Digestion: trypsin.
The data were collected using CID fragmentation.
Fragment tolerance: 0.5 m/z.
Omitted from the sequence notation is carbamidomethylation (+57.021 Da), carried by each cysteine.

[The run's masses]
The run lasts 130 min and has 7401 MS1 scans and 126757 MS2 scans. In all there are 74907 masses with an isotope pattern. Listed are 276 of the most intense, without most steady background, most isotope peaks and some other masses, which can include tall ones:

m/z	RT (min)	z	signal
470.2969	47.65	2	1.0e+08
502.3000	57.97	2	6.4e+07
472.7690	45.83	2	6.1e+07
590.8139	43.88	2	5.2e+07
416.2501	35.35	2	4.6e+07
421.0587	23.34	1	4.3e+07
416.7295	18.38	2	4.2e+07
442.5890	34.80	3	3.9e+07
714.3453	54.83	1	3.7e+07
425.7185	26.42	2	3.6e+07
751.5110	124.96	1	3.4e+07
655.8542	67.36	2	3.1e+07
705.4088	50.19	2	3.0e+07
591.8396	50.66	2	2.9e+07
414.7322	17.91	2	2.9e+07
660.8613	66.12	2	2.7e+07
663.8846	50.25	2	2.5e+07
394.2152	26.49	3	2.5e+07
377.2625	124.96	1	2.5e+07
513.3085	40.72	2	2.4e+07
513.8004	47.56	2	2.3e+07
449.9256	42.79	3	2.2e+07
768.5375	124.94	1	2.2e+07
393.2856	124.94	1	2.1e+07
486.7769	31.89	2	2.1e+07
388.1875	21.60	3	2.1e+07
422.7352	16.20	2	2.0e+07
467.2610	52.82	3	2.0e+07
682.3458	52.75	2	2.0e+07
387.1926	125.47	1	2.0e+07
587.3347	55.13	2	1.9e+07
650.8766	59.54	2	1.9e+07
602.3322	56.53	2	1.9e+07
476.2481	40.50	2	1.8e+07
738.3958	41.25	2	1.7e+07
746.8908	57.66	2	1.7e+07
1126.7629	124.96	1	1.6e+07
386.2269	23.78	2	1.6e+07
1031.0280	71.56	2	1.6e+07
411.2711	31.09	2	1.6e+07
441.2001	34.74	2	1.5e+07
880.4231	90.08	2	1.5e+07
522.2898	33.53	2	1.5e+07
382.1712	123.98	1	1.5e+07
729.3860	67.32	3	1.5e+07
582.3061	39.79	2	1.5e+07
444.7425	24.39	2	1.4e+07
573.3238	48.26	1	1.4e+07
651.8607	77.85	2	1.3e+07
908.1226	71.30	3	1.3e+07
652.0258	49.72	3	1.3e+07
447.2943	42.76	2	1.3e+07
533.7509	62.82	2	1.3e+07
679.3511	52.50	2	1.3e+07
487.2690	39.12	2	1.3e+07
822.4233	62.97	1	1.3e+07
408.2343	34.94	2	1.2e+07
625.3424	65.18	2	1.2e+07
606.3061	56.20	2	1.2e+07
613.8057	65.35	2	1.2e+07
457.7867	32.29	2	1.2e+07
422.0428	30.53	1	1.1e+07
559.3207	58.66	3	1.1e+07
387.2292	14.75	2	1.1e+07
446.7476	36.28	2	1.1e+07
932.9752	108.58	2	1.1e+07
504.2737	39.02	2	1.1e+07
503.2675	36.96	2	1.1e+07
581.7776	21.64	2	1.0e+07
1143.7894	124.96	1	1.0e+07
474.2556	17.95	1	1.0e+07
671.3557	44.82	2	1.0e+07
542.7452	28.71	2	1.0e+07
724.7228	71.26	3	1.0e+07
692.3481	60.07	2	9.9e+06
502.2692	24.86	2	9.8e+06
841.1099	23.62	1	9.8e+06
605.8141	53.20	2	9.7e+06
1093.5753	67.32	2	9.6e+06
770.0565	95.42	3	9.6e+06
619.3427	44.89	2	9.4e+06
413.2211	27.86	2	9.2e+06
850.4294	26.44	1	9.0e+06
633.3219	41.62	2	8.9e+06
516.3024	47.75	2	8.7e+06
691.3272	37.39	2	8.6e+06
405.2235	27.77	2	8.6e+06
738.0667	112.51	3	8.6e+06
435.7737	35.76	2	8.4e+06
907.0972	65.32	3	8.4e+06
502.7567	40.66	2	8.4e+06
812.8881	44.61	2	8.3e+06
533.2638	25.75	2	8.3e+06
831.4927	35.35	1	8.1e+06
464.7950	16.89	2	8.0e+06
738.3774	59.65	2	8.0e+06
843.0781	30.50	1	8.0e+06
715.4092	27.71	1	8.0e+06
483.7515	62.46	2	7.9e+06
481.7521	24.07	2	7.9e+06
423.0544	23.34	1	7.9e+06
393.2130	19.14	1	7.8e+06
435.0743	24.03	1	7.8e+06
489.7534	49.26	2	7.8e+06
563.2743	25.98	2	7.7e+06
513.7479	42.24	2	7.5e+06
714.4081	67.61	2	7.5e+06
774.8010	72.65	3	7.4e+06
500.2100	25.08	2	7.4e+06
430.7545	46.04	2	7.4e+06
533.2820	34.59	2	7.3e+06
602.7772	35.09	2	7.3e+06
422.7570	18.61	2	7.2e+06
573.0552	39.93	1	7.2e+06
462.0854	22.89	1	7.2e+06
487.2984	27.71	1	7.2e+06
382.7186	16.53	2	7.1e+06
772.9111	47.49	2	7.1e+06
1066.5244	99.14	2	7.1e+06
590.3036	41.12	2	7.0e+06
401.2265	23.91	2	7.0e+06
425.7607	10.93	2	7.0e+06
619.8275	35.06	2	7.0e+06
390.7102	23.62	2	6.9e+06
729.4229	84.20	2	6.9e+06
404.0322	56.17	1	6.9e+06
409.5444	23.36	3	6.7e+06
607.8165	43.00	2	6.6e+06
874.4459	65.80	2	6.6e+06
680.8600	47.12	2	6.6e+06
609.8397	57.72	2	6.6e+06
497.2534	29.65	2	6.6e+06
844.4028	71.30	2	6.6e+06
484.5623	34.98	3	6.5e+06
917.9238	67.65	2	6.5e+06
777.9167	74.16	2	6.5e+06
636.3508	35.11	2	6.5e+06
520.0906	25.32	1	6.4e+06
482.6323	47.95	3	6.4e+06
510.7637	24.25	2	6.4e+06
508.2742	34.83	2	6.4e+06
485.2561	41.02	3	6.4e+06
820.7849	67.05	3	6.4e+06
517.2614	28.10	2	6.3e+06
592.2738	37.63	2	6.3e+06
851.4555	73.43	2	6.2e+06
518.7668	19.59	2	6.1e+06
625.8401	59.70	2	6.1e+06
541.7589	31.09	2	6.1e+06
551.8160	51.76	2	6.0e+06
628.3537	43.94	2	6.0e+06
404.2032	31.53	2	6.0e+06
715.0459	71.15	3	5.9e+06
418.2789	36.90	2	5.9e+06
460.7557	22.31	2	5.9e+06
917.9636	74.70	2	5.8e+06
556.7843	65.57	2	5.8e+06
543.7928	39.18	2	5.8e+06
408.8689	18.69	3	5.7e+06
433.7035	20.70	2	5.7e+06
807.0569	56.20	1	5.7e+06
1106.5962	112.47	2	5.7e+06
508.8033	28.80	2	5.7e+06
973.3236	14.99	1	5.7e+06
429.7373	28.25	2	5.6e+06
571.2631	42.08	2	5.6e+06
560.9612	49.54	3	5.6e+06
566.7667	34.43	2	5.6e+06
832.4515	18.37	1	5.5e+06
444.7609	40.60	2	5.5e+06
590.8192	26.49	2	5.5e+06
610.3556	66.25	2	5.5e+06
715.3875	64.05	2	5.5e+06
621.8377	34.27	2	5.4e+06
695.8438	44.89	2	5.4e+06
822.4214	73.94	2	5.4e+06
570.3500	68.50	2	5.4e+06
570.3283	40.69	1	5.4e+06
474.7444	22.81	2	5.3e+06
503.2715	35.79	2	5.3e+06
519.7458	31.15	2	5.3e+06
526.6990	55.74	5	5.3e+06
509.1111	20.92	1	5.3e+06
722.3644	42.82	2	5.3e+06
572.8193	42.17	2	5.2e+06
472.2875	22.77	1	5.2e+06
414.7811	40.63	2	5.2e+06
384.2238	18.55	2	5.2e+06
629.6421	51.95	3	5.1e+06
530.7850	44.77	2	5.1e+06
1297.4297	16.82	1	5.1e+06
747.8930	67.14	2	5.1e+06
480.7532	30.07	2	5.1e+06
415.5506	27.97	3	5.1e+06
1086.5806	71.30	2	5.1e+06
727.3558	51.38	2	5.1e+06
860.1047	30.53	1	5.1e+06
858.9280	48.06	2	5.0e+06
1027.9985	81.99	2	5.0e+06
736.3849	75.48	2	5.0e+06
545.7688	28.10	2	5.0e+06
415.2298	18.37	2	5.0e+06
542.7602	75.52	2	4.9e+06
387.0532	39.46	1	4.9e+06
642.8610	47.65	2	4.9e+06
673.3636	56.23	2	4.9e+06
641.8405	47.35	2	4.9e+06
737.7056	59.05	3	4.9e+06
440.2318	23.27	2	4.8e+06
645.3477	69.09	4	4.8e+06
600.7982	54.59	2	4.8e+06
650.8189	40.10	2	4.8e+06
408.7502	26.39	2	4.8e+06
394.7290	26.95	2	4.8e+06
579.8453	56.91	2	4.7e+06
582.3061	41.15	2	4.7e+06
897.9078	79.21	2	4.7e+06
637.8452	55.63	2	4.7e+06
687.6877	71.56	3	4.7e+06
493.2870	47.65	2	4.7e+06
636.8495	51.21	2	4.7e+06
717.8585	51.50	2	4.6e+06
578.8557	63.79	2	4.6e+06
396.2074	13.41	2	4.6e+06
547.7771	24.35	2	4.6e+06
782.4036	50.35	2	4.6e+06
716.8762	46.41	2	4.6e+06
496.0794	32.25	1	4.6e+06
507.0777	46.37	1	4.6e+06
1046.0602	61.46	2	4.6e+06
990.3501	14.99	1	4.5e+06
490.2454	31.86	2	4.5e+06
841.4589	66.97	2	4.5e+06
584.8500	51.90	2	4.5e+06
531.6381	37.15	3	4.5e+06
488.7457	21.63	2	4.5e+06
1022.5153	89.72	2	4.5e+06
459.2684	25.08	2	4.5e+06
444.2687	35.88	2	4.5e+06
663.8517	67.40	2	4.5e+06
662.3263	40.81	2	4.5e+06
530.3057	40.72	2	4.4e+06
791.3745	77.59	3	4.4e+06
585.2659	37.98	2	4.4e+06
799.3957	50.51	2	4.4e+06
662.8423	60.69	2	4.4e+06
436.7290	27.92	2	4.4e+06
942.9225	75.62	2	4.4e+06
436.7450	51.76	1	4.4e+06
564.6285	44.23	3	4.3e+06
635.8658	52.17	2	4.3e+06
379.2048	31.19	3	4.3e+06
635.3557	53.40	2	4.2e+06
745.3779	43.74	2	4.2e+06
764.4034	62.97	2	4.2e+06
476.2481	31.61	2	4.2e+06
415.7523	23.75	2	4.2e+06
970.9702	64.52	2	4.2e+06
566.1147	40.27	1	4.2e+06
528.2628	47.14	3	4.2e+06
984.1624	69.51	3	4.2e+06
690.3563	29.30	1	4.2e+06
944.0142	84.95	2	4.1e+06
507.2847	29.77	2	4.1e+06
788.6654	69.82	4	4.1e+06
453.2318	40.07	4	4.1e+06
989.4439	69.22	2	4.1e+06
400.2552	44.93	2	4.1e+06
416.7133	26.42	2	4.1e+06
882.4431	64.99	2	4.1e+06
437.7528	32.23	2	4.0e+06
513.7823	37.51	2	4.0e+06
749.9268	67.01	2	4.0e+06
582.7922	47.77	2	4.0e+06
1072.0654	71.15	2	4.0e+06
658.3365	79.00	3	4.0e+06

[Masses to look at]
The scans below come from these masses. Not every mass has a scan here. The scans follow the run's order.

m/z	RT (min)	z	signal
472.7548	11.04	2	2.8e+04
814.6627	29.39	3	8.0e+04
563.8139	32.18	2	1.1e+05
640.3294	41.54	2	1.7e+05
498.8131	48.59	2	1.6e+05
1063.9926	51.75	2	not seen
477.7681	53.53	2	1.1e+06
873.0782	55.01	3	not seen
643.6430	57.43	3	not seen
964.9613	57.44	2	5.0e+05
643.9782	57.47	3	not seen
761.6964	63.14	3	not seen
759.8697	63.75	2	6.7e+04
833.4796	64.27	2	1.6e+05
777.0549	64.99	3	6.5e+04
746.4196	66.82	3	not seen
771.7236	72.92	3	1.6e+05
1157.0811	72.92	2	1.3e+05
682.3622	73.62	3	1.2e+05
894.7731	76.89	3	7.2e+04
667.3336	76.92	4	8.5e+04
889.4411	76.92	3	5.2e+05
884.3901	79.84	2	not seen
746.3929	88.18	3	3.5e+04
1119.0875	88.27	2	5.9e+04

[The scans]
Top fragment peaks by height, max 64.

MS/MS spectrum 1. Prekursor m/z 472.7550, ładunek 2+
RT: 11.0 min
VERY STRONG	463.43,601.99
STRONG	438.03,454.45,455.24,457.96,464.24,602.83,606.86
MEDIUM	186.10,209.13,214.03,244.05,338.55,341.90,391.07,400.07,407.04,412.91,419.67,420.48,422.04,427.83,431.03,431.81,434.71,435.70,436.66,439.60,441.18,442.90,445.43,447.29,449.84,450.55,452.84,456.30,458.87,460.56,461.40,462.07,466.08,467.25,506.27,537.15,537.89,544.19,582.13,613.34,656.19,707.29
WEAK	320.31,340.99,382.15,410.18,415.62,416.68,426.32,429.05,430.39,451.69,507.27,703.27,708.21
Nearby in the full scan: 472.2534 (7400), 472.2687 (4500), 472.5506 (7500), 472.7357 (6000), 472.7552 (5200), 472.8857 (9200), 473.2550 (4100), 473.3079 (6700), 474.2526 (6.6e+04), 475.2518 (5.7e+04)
Matched peaks: parent-H2O²⁺ 463.43, b5 506.27, b2 209.13, b3-H2O 320.31
Plausible peptides:
- HAEPAPPPK via the M+1 peak 0.95

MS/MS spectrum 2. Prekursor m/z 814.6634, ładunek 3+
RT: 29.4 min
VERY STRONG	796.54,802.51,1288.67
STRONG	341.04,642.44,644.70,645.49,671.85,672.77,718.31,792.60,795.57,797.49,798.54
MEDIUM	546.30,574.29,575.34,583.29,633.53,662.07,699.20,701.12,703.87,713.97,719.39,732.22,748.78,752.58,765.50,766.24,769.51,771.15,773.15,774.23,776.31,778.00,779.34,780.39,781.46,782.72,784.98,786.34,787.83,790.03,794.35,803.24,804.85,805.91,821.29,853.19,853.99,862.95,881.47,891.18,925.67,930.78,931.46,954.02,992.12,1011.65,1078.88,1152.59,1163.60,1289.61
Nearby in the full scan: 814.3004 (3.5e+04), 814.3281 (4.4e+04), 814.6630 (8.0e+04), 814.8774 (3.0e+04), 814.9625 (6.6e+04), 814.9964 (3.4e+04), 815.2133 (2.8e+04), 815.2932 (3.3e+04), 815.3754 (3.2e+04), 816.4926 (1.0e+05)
Matched peaks: b17²⁺ 798.54, y5 718.31, y5+i 719.39, b20²⁺ 992.12, b6 546.30, y20²⁺ 1078.88, b18²⁺ 862.95
Plausible peptides:
- DGNDSGSESGLESGSESEEEERR 0.90

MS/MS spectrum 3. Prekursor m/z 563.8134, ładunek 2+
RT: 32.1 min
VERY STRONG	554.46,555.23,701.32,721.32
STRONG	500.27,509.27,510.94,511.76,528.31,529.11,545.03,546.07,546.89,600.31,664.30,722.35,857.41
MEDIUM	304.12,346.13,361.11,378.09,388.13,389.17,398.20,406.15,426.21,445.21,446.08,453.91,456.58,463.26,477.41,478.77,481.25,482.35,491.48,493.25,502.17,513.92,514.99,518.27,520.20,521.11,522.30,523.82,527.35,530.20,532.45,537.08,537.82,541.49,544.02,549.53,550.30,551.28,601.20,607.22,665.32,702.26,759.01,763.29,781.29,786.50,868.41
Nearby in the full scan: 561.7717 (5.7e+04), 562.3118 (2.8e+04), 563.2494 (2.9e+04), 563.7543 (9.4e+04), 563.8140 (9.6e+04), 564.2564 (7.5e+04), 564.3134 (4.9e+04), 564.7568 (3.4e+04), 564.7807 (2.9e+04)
Matched peaks: parent-H2O²⁺ 554.46, y6 701.32, y5 600.31, y8 857.41, b6-H2O 509.27, b6 527.35, b5 426.21, y6+i 702.26, y5+i 601.20
Plausible peptides:
- IGVGVTPEAQR 0.90

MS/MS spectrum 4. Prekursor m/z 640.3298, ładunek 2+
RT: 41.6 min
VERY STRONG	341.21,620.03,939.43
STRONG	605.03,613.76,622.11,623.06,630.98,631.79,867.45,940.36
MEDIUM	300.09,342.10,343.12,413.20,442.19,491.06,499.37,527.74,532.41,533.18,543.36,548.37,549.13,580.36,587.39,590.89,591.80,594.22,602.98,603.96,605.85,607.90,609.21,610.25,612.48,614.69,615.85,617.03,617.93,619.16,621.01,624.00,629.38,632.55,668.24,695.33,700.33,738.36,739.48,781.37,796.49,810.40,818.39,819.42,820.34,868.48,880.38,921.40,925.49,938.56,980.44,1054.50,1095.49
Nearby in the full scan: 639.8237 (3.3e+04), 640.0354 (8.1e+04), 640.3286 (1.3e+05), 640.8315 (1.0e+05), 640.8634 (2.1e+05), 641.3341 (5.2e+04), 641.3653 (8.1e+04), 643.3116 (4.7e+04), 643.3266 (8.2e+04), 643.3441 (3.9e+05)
Matched peaks: b10 939.43, y3 341.21, parent-H2O²⁺ 630.98, y9 867.45, y12²⁺ 605.03, b10+i 940.36, b3 300.09, y11²⁺ 548.37, y6 580.36, b10-H2O 921.40, y11 1095.49, b4 413.20, a5 442.19, b7 700.33, y10 980.44, y8 810.40, y7 695.33
Plausible peptides:
- ALDIGDDPAAPPK 0.99

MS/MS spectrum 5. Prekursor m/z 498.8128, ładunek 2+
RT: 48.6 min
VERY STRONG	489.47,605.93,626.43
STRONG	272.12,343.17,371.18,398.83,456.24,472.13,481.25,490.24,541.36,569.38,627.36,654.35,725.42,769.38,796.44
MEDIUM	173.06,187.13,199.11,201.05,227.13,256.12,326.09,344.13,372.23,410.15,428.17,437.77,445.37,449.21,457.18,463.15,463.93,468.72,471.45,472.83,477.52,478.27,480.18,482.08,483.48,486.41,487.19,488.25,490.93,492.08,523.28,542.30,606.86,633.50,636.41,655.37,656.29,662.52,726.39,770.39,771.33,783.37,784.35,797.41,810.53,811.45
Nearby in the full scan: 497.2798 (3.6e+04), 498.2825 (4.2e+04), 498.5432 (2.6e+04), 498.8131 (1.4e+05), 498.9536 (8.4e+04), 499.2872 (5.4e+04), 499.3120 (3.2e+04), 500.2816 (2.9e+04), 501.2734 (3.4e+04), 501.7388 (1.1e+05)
Matched peaks: y6 626.43, parent-H2O²⁺ 489.47, y3 343.17, y4 456.24, b4 371.18, b6 541.36, b7 654.35, y6+i 627.36, y7 725.42, y8²⁺ 398.83, b3 272.12, y5 569.38, y8 796.44, b5 428.17, y8+i 797.41, b6-H2O 523.28, b2 201.05, y4+i 457.18, y7+i 726.39, b5-H2O 410.15, b7+i 655.37, b7-H2O 636.41, a2 173.06, b6+i 542.30, b4+i 372.23
Plausible peptides:
- SLAVGIIPAR 0.99

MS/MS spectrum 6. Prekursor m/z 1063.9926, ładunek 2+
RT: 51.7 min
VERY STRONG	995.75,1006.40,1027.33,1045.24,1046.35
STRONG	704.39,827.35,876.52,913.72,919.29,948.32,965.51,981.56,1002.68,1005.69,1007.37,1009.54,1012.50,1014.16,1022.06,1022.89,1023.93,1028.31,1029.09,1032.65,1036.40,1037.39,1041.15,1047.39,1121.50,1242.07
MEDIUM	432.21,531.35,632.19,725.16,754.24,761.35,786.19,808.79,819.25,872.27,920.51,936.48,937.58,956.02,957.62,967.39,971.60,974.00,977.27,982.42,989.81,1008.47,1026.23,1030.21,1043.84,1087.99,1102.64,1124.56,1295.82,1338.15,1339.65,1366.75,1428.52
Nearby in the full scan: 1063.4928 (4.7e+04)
Matched peaks: y9 1006.40, y9+i 1007.37, y8 919.29, b10 1121.50, y6 704.39, y16²⁺ 957.62
Plausible peptides:
- AAAETYCQLLSSQSDNNVR 0.90

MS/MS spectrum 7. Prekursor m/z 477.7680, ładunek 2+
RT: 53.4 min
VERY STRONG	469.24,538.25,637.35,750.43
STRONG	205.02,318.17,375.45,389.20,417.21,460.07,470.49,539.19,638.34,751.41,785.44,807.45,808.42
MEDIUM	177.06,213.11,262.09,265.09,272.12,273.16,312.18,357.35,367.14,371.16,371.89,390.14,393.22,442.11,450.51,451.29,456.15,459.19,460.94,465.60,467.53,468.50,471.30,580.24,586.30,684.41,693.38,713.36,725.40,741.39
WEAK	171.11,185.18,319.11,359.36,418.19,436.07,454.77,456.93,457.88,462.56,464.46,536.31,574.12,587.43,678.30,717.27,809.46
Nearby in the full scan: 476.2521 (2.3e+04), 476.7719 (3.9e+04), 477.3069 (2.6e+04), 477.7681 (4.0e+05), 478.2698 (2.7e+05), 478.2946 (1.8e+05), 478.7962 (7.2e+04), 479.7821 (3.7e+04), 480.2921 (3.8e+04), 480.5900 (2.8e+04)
Matched peaks: y4 538.25, y5 637.35, parent-H2O²⁺ 469.24, y6 750.43, y7 807.45, b3 318.17, b2 205.02, b4 417.21, b7 808.42, a4 389.20, y4+i 539.19, y5+i 638.34, y6+i 751.41, b6 693.38, b5 580.24, a2 177.06, y2 262.09, b7+i 809.46, b4+i 418.19
Plausible peptides:
- FGLVYIDK 0.99

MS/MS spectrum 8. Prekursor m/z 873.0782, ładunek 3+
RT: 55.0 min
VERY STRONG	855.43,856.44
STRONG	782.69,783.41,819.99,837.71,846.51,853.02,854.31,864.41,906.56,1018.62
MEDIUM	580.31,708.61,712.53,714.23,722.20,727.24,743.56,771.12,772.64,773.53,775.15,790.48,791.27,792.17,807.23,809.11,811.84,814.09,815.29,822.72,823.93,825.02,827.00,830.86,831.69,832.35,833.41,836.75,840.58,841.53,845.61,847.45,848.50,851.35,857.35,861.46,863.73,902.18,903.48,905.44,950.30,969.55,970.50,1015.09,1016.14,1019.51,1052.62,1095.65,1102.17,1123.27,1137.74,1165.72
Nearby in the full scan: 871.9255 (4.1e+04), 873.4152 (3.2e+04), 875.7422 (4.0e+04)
Matched peaks: none made
Plausible peptides: no confident match

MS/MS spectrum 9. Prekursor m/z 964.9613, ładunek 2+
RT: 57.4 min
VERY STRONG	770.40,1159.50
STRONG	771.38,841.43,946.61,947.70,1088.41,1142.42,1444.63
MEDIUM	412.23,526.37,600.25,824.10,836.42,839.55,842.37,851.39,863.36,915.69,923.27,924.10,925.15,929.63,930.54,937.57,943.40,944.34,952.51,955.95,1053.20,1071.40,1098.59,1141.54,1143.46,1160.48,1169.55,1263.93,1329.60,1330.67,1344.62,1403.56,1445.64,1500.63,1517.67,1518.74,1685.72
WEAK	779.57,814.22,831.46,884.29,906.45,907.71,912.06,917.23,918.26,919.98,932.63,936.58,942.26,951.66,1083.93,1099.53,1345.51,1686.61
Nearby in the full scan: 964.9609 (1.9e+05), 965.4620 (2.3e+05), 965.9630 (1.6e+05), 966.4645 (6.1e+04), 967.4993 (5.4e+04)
Matched peaks: y7 770.40, b11 1159.50, y8 841.43, b11-NH3 1142.42, y7+i 771.38, b10 1088.41, y13 1444.63, b11+i 1160.48, y10 1098.59, y12 1329.60, b14 1517.67, parent-H2O²⁺ 955.95, y11 1169.55, b11-H2O 1141.54, b16 1685.72, y8+i 842.37, y4 412.23, y9-NH3 952.51, b14+i 1518.74, b10-NH3 1071.40, y13+i 1445.64, y12+i 1330.67, b9-NH3 943.40, y15²⁺ 836.42, b6 600.25, y5 526.37, b13 1403.56, b11-NH3+i 1143.46, b14-NH3 1500.63, b16+i 1686.61, b8 831.46, y10+i 1099.53, b8-NH3 814.22, y14²⁺ 779.57
Plausible peptides:
- SGLNLDCAEQAPFNPAPK 0.99

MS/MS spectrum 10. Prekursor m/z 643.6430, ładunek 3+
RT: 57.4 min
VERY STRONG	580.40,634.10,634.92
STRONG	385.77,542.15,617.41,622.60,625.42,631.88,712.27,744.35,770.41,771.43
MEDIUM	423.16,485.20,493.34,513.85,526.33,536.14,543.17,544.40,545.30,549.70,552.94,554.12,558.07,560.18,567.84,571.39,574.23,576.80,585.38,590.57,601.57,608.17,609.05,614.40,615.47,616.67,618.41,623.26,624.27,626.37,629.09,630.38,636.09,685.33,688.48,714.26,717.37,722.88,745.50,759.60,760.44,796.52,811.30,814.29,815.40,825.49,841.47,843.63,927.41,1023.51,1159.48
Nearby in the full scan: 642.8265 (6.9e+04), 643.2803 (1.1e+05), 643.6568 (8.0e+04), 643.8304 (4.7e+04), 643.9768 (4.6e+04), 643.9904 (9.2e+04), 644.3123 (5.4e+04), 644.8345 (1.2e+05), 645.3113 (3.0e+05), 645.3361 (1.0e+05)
Same neutral mass as scan 9, at another charge and at about the same time. Recurring here: that scan's b11, y5, y7 and y8.
Matched peaks: b11²⁺ 580.40, y7 770.41, y7+i 771.43, y7²⁺ 385.77, b8-NH3 814.29, b11-H2O²⁺ 571.39, y10²⁺ 549.70, y13²⁺ 722.88, y8 841.47, y11²⁺ 585.38, b5 or y9²⁺ 485.20, b8-NH3+i 815.40, b14²⁺ 759.60, b16²⁺ 843.63, b11 1159.48, y5 526.33, b12²⁺ 629.09
Plausible peptides:
- SGLNLDCAEQAPFNPAPK 0.90

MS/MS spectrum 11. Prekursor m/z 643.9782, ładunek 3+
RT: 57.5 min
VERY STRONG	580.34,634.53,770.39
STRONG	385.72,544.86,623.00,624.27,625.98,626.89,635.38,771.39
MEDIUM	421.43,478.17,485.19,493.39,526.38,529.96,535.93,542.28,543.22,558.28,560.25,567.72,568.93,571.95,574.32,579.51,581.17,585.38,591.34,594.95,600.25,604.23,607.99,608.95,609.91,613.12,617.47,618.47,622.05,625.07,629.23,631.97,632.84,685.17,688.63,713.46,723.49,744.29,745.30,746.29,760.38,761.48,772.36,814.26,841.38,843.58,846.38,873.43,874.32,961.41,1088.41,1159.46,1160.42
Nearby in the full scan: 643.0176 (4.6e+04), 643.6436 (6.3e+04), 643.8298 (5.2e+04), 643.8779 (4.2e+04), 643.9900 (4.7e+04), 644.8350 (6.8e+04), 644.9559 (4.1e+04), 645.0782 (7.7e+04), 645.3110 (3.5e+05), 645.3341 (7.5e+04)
Matched peaks: b11²⁺ 580.34, y7 770.39, y7+i 771.39, y7²⁺ 385.72, b10²⁺ 544.86, b11 1159.46, y8 841.38, b16²⁺ 843.58, y11²⁺ 585.38, b10 1088.41, b5 or y9²⁺ 485.19, y8²⁺ 421.43, b7 760.38, b6 600.25, y5 526.38, b12²⁺ 629.23, b8-NH3 814.26, b11+i 1160.42
Plausible peptides:
- SGLNLDCAEQAPFNPAPK via the M+1 peak 0.90

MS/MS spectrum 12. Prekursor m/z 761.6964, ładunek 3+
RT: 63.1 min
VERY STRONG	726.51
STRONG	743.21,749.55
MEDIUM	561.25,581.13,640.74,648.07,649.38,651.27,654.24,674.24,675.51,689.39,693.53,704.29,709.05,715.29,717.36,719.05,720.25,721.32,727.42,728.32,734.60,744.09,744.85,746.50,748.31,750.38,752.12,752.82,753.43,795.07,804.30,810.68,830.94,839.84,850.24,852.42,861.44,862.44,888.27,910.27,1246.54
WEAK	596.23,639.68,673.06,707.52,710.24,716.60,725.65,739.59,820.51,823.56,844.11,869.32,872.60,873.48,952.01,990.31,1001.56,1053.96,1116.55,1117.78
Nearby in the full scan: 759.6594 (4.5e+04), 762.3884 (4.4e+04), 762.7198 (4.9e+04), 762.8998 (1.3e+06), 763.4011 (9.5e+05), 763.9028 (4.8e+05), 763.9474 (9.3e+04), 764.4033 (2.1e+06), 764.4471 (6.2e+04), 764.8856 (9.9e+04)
Matched peaks: none made
Plausible peptides: no reliable match

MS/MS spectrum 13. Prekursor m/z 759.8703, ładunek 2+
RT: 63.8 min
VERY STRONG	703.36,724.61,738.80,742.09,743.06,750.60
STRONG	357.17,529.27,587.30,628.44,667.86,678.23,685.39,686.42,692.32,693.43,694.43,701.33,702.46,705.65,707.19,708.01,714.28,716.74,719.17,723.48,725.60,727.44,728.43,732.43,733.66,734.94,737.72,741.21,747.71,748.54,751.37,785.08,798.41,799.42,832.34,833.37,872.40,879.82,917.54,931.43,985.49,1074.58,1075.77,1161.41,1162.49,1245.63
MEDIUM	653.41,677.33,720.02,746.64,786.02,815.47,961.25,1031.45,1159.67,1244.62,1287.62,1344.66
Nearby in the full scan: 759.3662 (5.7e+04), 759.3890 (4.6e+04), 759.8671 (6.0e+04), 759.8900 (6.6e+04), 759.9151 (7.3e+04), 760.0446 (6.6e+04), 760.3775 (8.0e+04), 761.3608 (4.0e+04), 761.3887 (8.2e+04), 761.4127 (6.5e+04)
Matched peaks: parent-H2O²⁺ 750.60, y6 703.36, y8 931.43, y12²⁺ 702.46, y7 832.34, b5 587.30, b7-NH3 798.41, b7 815.47, y10 1159.67
Plausible peptides:
- NMLEVVENDELGR via the M+1 peak 0.55
- something else 0.45

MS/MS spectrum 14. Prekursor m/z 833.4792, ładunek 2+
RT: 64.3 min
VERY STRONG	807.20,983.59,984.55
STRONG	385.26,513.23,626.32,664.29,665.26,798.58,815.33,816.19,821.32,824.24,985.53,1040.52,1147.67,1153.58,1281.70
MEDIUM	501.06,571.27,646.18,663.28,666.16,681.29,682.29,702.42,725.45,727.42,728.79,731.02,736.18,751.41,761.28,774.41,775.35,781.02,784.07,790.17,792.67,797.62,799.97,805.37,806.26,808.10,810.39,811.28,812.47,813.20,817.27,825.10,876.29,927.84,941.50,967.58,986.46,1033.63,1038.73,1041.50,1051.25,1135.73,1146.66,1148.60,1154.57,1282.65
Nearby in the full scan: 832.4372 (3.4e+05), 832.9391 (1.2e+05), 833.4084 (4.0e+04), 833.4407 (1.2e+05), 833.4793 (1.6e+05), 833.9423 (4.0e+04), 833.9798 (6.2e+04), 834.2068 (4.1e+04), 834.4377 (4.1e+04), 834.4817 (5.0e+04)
Matched peaks: parent-H2O²⁺ 824.24, b12 1281.70, y4 513.23, y3 385.26, b10 1040.52, b11 1153.58, y5 626.32, b7-NH3 682.29, b8-H2O 810.39, b11+i 1154.57, y6 725.45, b12+i 1282.65, y14²⁺ 784.07, b9 941.50, b7-H2O 681.29, y13²⁺ 727.42, b10+i 1041.50, b8-H2O+i 811.28, y8 967.58, y9 1038.73
Plausible peptides:
- VLEGTQAELVLQPLR 0.99

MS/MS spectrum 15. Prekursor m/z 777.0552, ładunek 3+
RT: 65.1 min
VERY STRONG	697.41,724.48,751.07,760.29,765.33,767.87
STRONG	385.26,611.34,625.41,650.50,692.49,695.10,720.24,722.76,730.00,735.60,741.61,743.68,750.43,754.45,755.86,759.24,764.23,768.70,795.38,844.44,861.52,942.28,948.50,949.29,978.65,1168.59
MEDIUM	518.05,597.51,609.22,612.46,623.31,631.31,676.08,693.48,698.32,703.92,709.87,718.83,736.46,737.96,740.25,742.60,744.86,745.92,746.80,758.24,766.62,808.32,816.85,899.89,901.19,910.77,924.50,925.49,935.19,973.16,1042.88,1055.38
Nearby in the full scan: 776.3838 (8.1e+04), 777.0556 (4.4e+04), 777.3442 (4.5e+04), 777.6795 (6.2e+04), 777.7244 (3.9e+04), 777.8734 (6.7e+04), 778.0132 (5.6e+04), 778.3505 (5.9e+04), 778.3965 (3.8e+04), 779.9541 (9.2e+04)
Matched peaks: y6 697.41, y7 844.44, b14²⁺ or y13²⁺ 743.68, b9 942.28, y3 385.26, b11 1168.59, b9-NH3 925.49, y6+i 698.32, b9-H2O 924.50, b15²⁺ 816.85, b18²⁺ 973.16
Plausible peptides:
- ETSPQNSVVIIDMAM[Oxidation]PSQPLR 0.65
- ETSPQNSVVIIDM[Oxidation]AMPSQPLR 0.25
Too few site-determining ions to place the modification firmly.

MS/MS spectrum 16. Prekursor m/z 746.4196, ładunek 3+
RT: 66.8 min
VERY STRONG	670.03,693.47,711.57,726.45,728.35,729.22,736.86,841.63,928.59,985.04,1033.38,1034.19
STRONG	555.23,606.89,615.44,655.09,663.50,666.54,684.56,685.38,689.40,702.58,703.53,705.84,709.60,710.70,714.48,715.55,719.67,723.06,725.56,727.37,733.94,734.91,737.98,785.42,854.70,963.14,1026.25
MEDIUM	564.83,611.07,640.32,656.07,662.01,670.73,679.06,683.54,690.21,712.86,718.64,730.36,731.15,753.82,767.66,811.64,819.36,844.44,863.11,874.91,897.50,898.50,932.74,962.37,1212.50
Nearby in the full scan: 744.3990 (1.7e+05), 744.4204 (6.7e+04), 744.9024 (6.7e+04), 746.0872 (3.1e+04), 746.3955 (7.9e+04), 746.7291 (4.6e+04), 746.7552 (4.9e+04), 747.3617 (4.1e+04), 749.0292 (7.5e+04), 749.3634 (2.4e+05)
Matched peaks: y14²⁺ 841.63, b12²⁺ 710.70, b7 897.50, b13²⁺ 767.66, y10²⁺ 564.83, y12²⁺ 670.73
Plausible peptides:
- AIQELWRPNPSQLTLLQTK via the M+1 peak 0.98

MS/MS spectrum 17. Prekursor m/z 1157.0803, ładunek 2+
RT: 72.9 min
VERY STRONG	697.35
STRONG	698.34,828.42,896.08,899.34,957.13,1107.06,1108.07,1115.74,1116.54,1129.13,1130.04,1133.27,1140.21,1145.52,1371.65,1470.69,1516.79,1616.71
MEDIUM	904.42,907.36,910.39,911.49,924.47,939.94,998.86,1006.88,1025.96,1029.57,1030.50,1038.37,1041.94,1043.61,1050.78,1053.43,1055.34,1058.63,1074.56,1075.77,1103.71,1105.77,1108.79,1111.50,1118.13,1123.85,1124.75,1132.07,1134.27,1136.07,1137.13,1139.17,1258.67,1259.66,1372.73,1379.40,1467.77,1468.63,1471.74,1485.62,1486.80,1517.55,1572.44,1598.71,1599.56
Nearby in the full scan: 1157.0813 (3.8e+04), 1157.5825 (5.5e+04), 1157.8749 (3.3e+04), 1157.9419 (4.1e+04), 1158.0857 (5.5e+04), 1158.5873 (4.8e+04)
Matched peaks: y6 697.35, b15 1616.71, y10 1145.52, y7 828.42, y13 1470.69, y12 1371.65, y6+i 698.34, y8 899.34, b14 1485.62, b15-H2O 1598.71, y11 1258.67, b9-H2O 924.47, y9 1030.50, b14+i 1486.80, y12+i 1372.73, y11+i 1259.66, y19²⁺ 1041.94, b15-H2O+i 1599.56, y13+i 1471.74, b10-NH3 1038.37
Plausible peptides:
- ETSPQNSVVIIDMAMPSQPLR 0.99

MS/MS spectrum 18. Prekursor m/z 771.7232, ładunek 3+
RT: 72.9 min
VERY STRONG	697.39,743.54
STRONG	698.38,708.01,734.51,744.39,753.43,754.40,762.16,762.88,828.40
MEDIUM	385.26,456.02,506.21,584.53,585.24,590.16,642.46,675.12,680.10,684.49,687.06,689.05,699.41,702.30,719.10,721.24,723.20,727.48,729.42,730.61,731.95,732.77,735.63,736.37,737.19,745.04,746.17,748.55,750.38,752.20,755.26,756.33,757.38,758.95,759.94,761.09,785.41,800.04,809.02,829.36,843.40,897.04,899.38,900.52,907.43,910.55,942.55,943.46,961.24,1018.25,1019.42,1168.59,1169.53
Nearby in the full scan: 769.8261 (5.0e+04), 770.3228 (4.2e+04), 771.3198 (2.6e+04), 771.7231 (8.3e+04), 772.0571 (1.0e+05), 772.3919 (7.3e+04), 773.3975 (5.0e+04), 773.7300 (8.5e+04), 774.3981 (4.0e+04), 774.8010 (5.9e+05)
Same neutral mass as scan 17, in a different charge state and at about the same time. Shared peaks include that scan's y6, y7 and y8.
Matched peaks: b14²⁺ 743.54, y6 697.39, y6+i 698.38, b13²⁺ 708.01, b14-H2O²⁺ 734.51, y7 828.40, b15²⁺ 809.02, y13²⁺ 736.37, y8 899.38, b11 1168.59, y3 385.26, b9 942.55, y7+i 829.36, b15-H2O²⁺ 800.04, b12²⁺ 642.46, y14²⁺ 785.41, y8+i 900.52, b9+i 943.46, b11+i 1169.53, b8 843.40
Plausible peptides:
- ETSPQNSVVIIDMAMPSQPLR 0.90

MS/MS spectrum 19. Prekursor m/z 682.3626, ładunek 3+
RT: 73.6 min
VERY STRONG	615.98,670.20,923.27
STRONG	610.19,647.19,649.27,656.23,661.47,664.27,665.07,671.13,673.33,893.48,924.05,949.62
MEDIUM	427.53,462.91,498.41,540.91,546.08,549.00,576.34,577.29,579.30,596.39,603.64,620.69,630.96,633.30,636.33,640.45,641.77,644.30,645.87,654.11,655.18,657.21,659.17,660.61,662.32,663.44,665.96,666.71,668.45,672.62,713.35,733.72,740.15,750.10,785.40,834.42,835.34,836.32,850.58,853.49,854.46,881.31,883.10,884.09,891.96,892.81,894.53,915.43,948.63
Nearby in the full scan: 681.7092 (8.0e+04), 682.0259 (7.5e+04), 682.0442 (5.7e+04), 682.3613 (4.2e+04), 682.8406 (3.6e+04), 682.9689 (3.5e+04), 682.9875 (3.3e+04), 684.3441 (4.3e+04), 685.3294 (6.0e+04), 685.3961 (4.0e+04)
Matched peaks: b18²⁺ 949.62, y7 834.42, b9²⁺ 462.91, y8 948.63, b17²⁺ 891.96, b10²⁺ 498.41, b11²⁺ 549.00, b8 853.49, y11²⁺ 596.39, y7+i 835.34
Plausible peptides:
- QNDGIIVIAATNFPQSLDK via the M+1 peak 0.55
- something else 0.45

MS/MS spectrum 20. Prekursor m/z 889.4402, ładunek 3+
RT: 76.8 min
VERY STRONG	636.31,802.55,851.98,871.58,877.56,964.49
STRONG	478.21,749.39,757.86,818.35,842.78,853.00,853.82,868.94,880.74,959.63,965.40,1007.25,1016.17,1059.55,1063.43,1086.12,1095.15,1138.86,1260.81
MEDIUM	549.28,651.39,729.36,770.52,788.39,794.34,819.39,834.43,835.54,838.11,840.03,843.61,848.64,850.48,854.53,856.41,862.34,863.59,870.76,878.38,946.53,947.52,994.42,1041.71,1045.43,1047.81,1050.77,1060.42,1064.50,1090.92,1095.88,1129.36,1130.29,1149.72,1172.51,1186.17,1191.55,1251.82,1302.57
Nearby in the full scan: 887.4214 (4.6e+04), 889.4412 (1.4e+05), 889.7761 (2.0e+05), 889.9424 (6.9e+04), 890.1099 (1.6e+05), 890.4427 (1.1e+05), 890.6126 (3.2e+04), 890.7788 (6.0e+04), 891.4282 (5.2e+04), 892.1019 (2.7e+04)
Matched peaks: b17²⁺ 851.98, b16²⁺ 802.55, y6 636.31, y9 964.49, b20²⁺ 1016.17, b19²⁺ 959.63, b25²⁺ 1260.81, b21²⁺ 1059.55, b23²⁺ 1138.86, b22²⁺ 1095.15, b22-H2O²⁺ 1086.12, y10 1063.43, y9+i 965.40, y4 478.21, y7 749.39, b15-H2O²⁺ 757.86, y10+i 1064.50, y8 850.48, y12 1191.55, b24-H2O²⁺ 1186.17, y5 549.28, b14-H2O²⁺ 729.36, b11 1172.51, b12²⁺ 651.39
Plausible peptides:
- FEALAAHDAFVESSGAVNTISASLMK 0.99

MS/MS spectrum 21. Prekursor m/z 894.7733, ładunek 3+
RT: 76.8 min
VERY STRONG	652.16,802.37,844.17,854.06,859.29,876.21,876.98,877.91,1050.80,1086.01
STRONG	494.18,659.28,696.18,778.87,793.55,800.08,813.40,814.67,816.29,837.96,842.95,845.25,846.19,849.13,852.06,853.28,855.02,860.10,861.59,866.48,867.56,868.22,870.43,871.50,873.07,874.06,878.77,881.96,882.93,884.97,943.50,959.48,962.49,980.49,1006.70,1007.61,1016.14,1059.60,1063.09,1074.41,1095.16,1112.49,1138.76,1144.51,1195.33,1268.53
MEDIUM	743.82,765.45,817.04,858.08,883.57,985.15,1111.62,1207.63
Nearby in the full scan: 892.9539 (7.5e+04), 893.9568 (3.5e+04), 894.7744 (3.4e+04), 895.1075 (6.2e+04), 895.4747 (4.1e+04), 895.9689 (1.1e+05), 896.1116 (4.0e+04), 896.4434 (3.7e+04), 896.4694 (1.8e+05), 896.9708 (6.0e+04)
Relative to scan 20, the neutral mass is about 16.00 Da heavier. Recurring here: that scan's b16²⁺, b17²⁺, b19²⁺, b20²⁺, b21²⁺, b22²⁺ and b23²⁺. Shifted by that mass: that scan's y4 to 494.18, y6 to 652.16, y7 to 765.45, y8 to 866.48, y9 to 980.49.
Matched peaks: y6 652.16, b16²⁺ 802.37, b17²⁺ 852.06, b20²⁺ 1016.14, y9 980.49, b22²⁺ 1095.16, y4 494.18, b23²⁺ 1138.76, y8 866.48, b17-H2O²⁺ 842.95, b19²⁺ 959.48, y9-H2O 962.49, b25²⁺ or y25²⁺ 1268.53, b16-H2O²⁺ 793.55, a11 1144.51, b21²⁺ 1059.60, y12 1207.63, y22²⁺ 1111.62, y7 765.45
Plausible peptides:
- FEALAAHDAFVESSGAVNTISASLM[Oxidation]K 0.99

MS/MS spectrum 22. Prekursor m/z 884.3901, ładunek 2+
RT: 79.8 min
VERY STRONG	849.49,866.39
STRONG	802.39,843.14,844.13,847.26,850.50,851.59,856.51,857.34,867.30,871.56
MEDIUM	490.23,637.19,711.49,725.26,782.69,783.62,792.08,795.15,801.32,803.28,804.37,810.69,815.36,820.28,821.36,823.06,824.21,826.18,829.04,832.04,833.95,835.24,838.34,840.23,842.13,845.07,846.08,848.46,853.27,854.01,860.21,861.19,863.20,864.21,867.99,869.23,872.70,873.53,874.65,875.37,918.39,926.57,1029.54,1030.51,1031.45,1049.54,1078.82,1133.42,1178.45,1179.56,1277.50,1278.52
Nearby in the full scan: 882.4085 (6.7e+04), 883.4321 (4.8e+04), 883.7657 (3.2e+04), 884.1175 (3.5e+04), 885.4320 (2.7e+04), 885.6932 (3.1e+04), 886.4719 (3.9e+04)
Matched peaks: b7 849.49, b7+i 850.50, b11 1277.50, b11+i 1278.52, b10 or y10 1178.45, y4 490.23, y9 1049.54, y8 918.39
Plausible peptides:
- AMWEAEMDDVVSDLR via the M+1 peak 0.99

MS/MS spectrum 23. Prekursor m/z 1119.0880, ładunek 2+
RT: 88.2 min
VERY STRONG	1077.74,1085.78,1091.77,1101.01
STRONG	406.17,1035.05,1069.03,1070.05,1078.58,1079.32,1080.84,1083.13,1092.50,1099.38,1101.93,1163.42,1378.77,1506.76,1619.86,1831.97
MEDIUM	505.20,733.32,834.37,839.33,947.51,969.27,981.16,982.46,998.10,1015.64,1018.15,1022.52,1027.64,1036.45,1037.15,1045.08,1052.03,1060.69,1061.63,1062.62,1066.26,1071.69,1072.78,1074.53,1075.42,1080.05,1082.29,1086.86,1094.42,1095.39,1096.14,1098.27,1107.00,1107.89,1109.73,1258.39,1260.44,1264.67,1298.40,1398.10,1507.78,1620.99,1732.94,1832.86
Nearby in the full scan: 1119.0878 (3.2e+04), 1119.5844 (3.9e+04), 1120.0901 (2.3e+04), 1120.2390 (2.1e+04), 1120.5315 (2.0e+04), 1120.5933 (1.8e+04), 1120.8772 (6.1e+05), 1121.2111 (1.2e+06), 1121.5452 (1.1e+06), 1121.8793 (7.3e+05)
Matched peaks: y15 1619.86, y14 1506.76, y13 1378.77, b16 1831.97, y4 406.17, y8 834.37, y10 or y19²⁺ 1062.62, y9 947.51, y18²⁺ 981.16, y12 1264.67, y16 or b15 1732.94, y15+i 1620.99, b9 1074.53, b16+i 1832.86, y5 or b4 505.20, y14+i 1507.78, y7 733.32
Plausible peptides:
- LYDLLIQNTTDLTDLVSSGR 0.99

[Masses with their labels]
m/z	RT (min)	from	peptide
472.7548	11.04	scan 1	HAEPAPPPK via the M+1 peak
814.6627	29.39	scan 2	DGNDSGSESGLESGSESEEEERR
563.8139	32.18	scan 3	IGVGVTPEAQR
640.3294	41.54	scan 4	ALDIGDDPAAPPK
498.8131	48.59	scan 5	SLAVGIIPAR
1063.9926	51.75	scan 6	AAAETYCQLLSSQSDNNVR
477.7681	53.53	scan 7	FGLVYIDK
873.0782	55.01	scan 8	unknown
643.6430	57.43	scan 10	SGLNLDCAEQAPFNPAPK
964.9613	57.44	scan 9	SGLNLDCAEQAPFNPAPK
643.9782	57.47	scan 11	SGLNLDCAEQAPFNPAPK via the M+1 peak
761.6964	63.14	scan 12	unknown
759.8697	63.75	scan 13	NMLEVVENDELGR via the M+1 peak (uncertain)
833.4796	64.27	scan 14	VLEGTQAELVLQPLR
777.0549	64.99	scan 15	ETSPQNSVVIIDMAM[Oxidation]PSQPLR (site uncertain)
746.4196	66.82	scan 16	AIQELWRPNPSQLTLLQTK via the M+1 peak
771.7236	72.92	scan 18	ETSPQNSVVIIDMAMPSQPLR
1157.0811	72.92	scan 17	ETSPQNSVVIIDMAMPSQPLR
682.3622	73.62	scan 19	QNDGIIVIAATNFPQSLDK via the M+1 peak (uncertain)
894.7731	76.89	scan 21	FEALAAHDAFVESSGAVNTISASLM[Oxidation]K
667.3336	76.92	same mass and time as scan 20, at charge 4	FEALAAHDAFVESSGAVNTISASLMK
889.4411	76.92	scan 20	FEALAAHDAFVESSGAVNTISASLMK
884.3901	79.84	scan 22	AMWEAEMDDVVSDLR via the M+1 peak
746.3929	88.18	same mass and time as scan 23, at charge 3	LYDLLIQNTTDLTDLVSSGR
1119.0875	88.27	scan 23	LYDLLIQNTTDLTDLVSSGR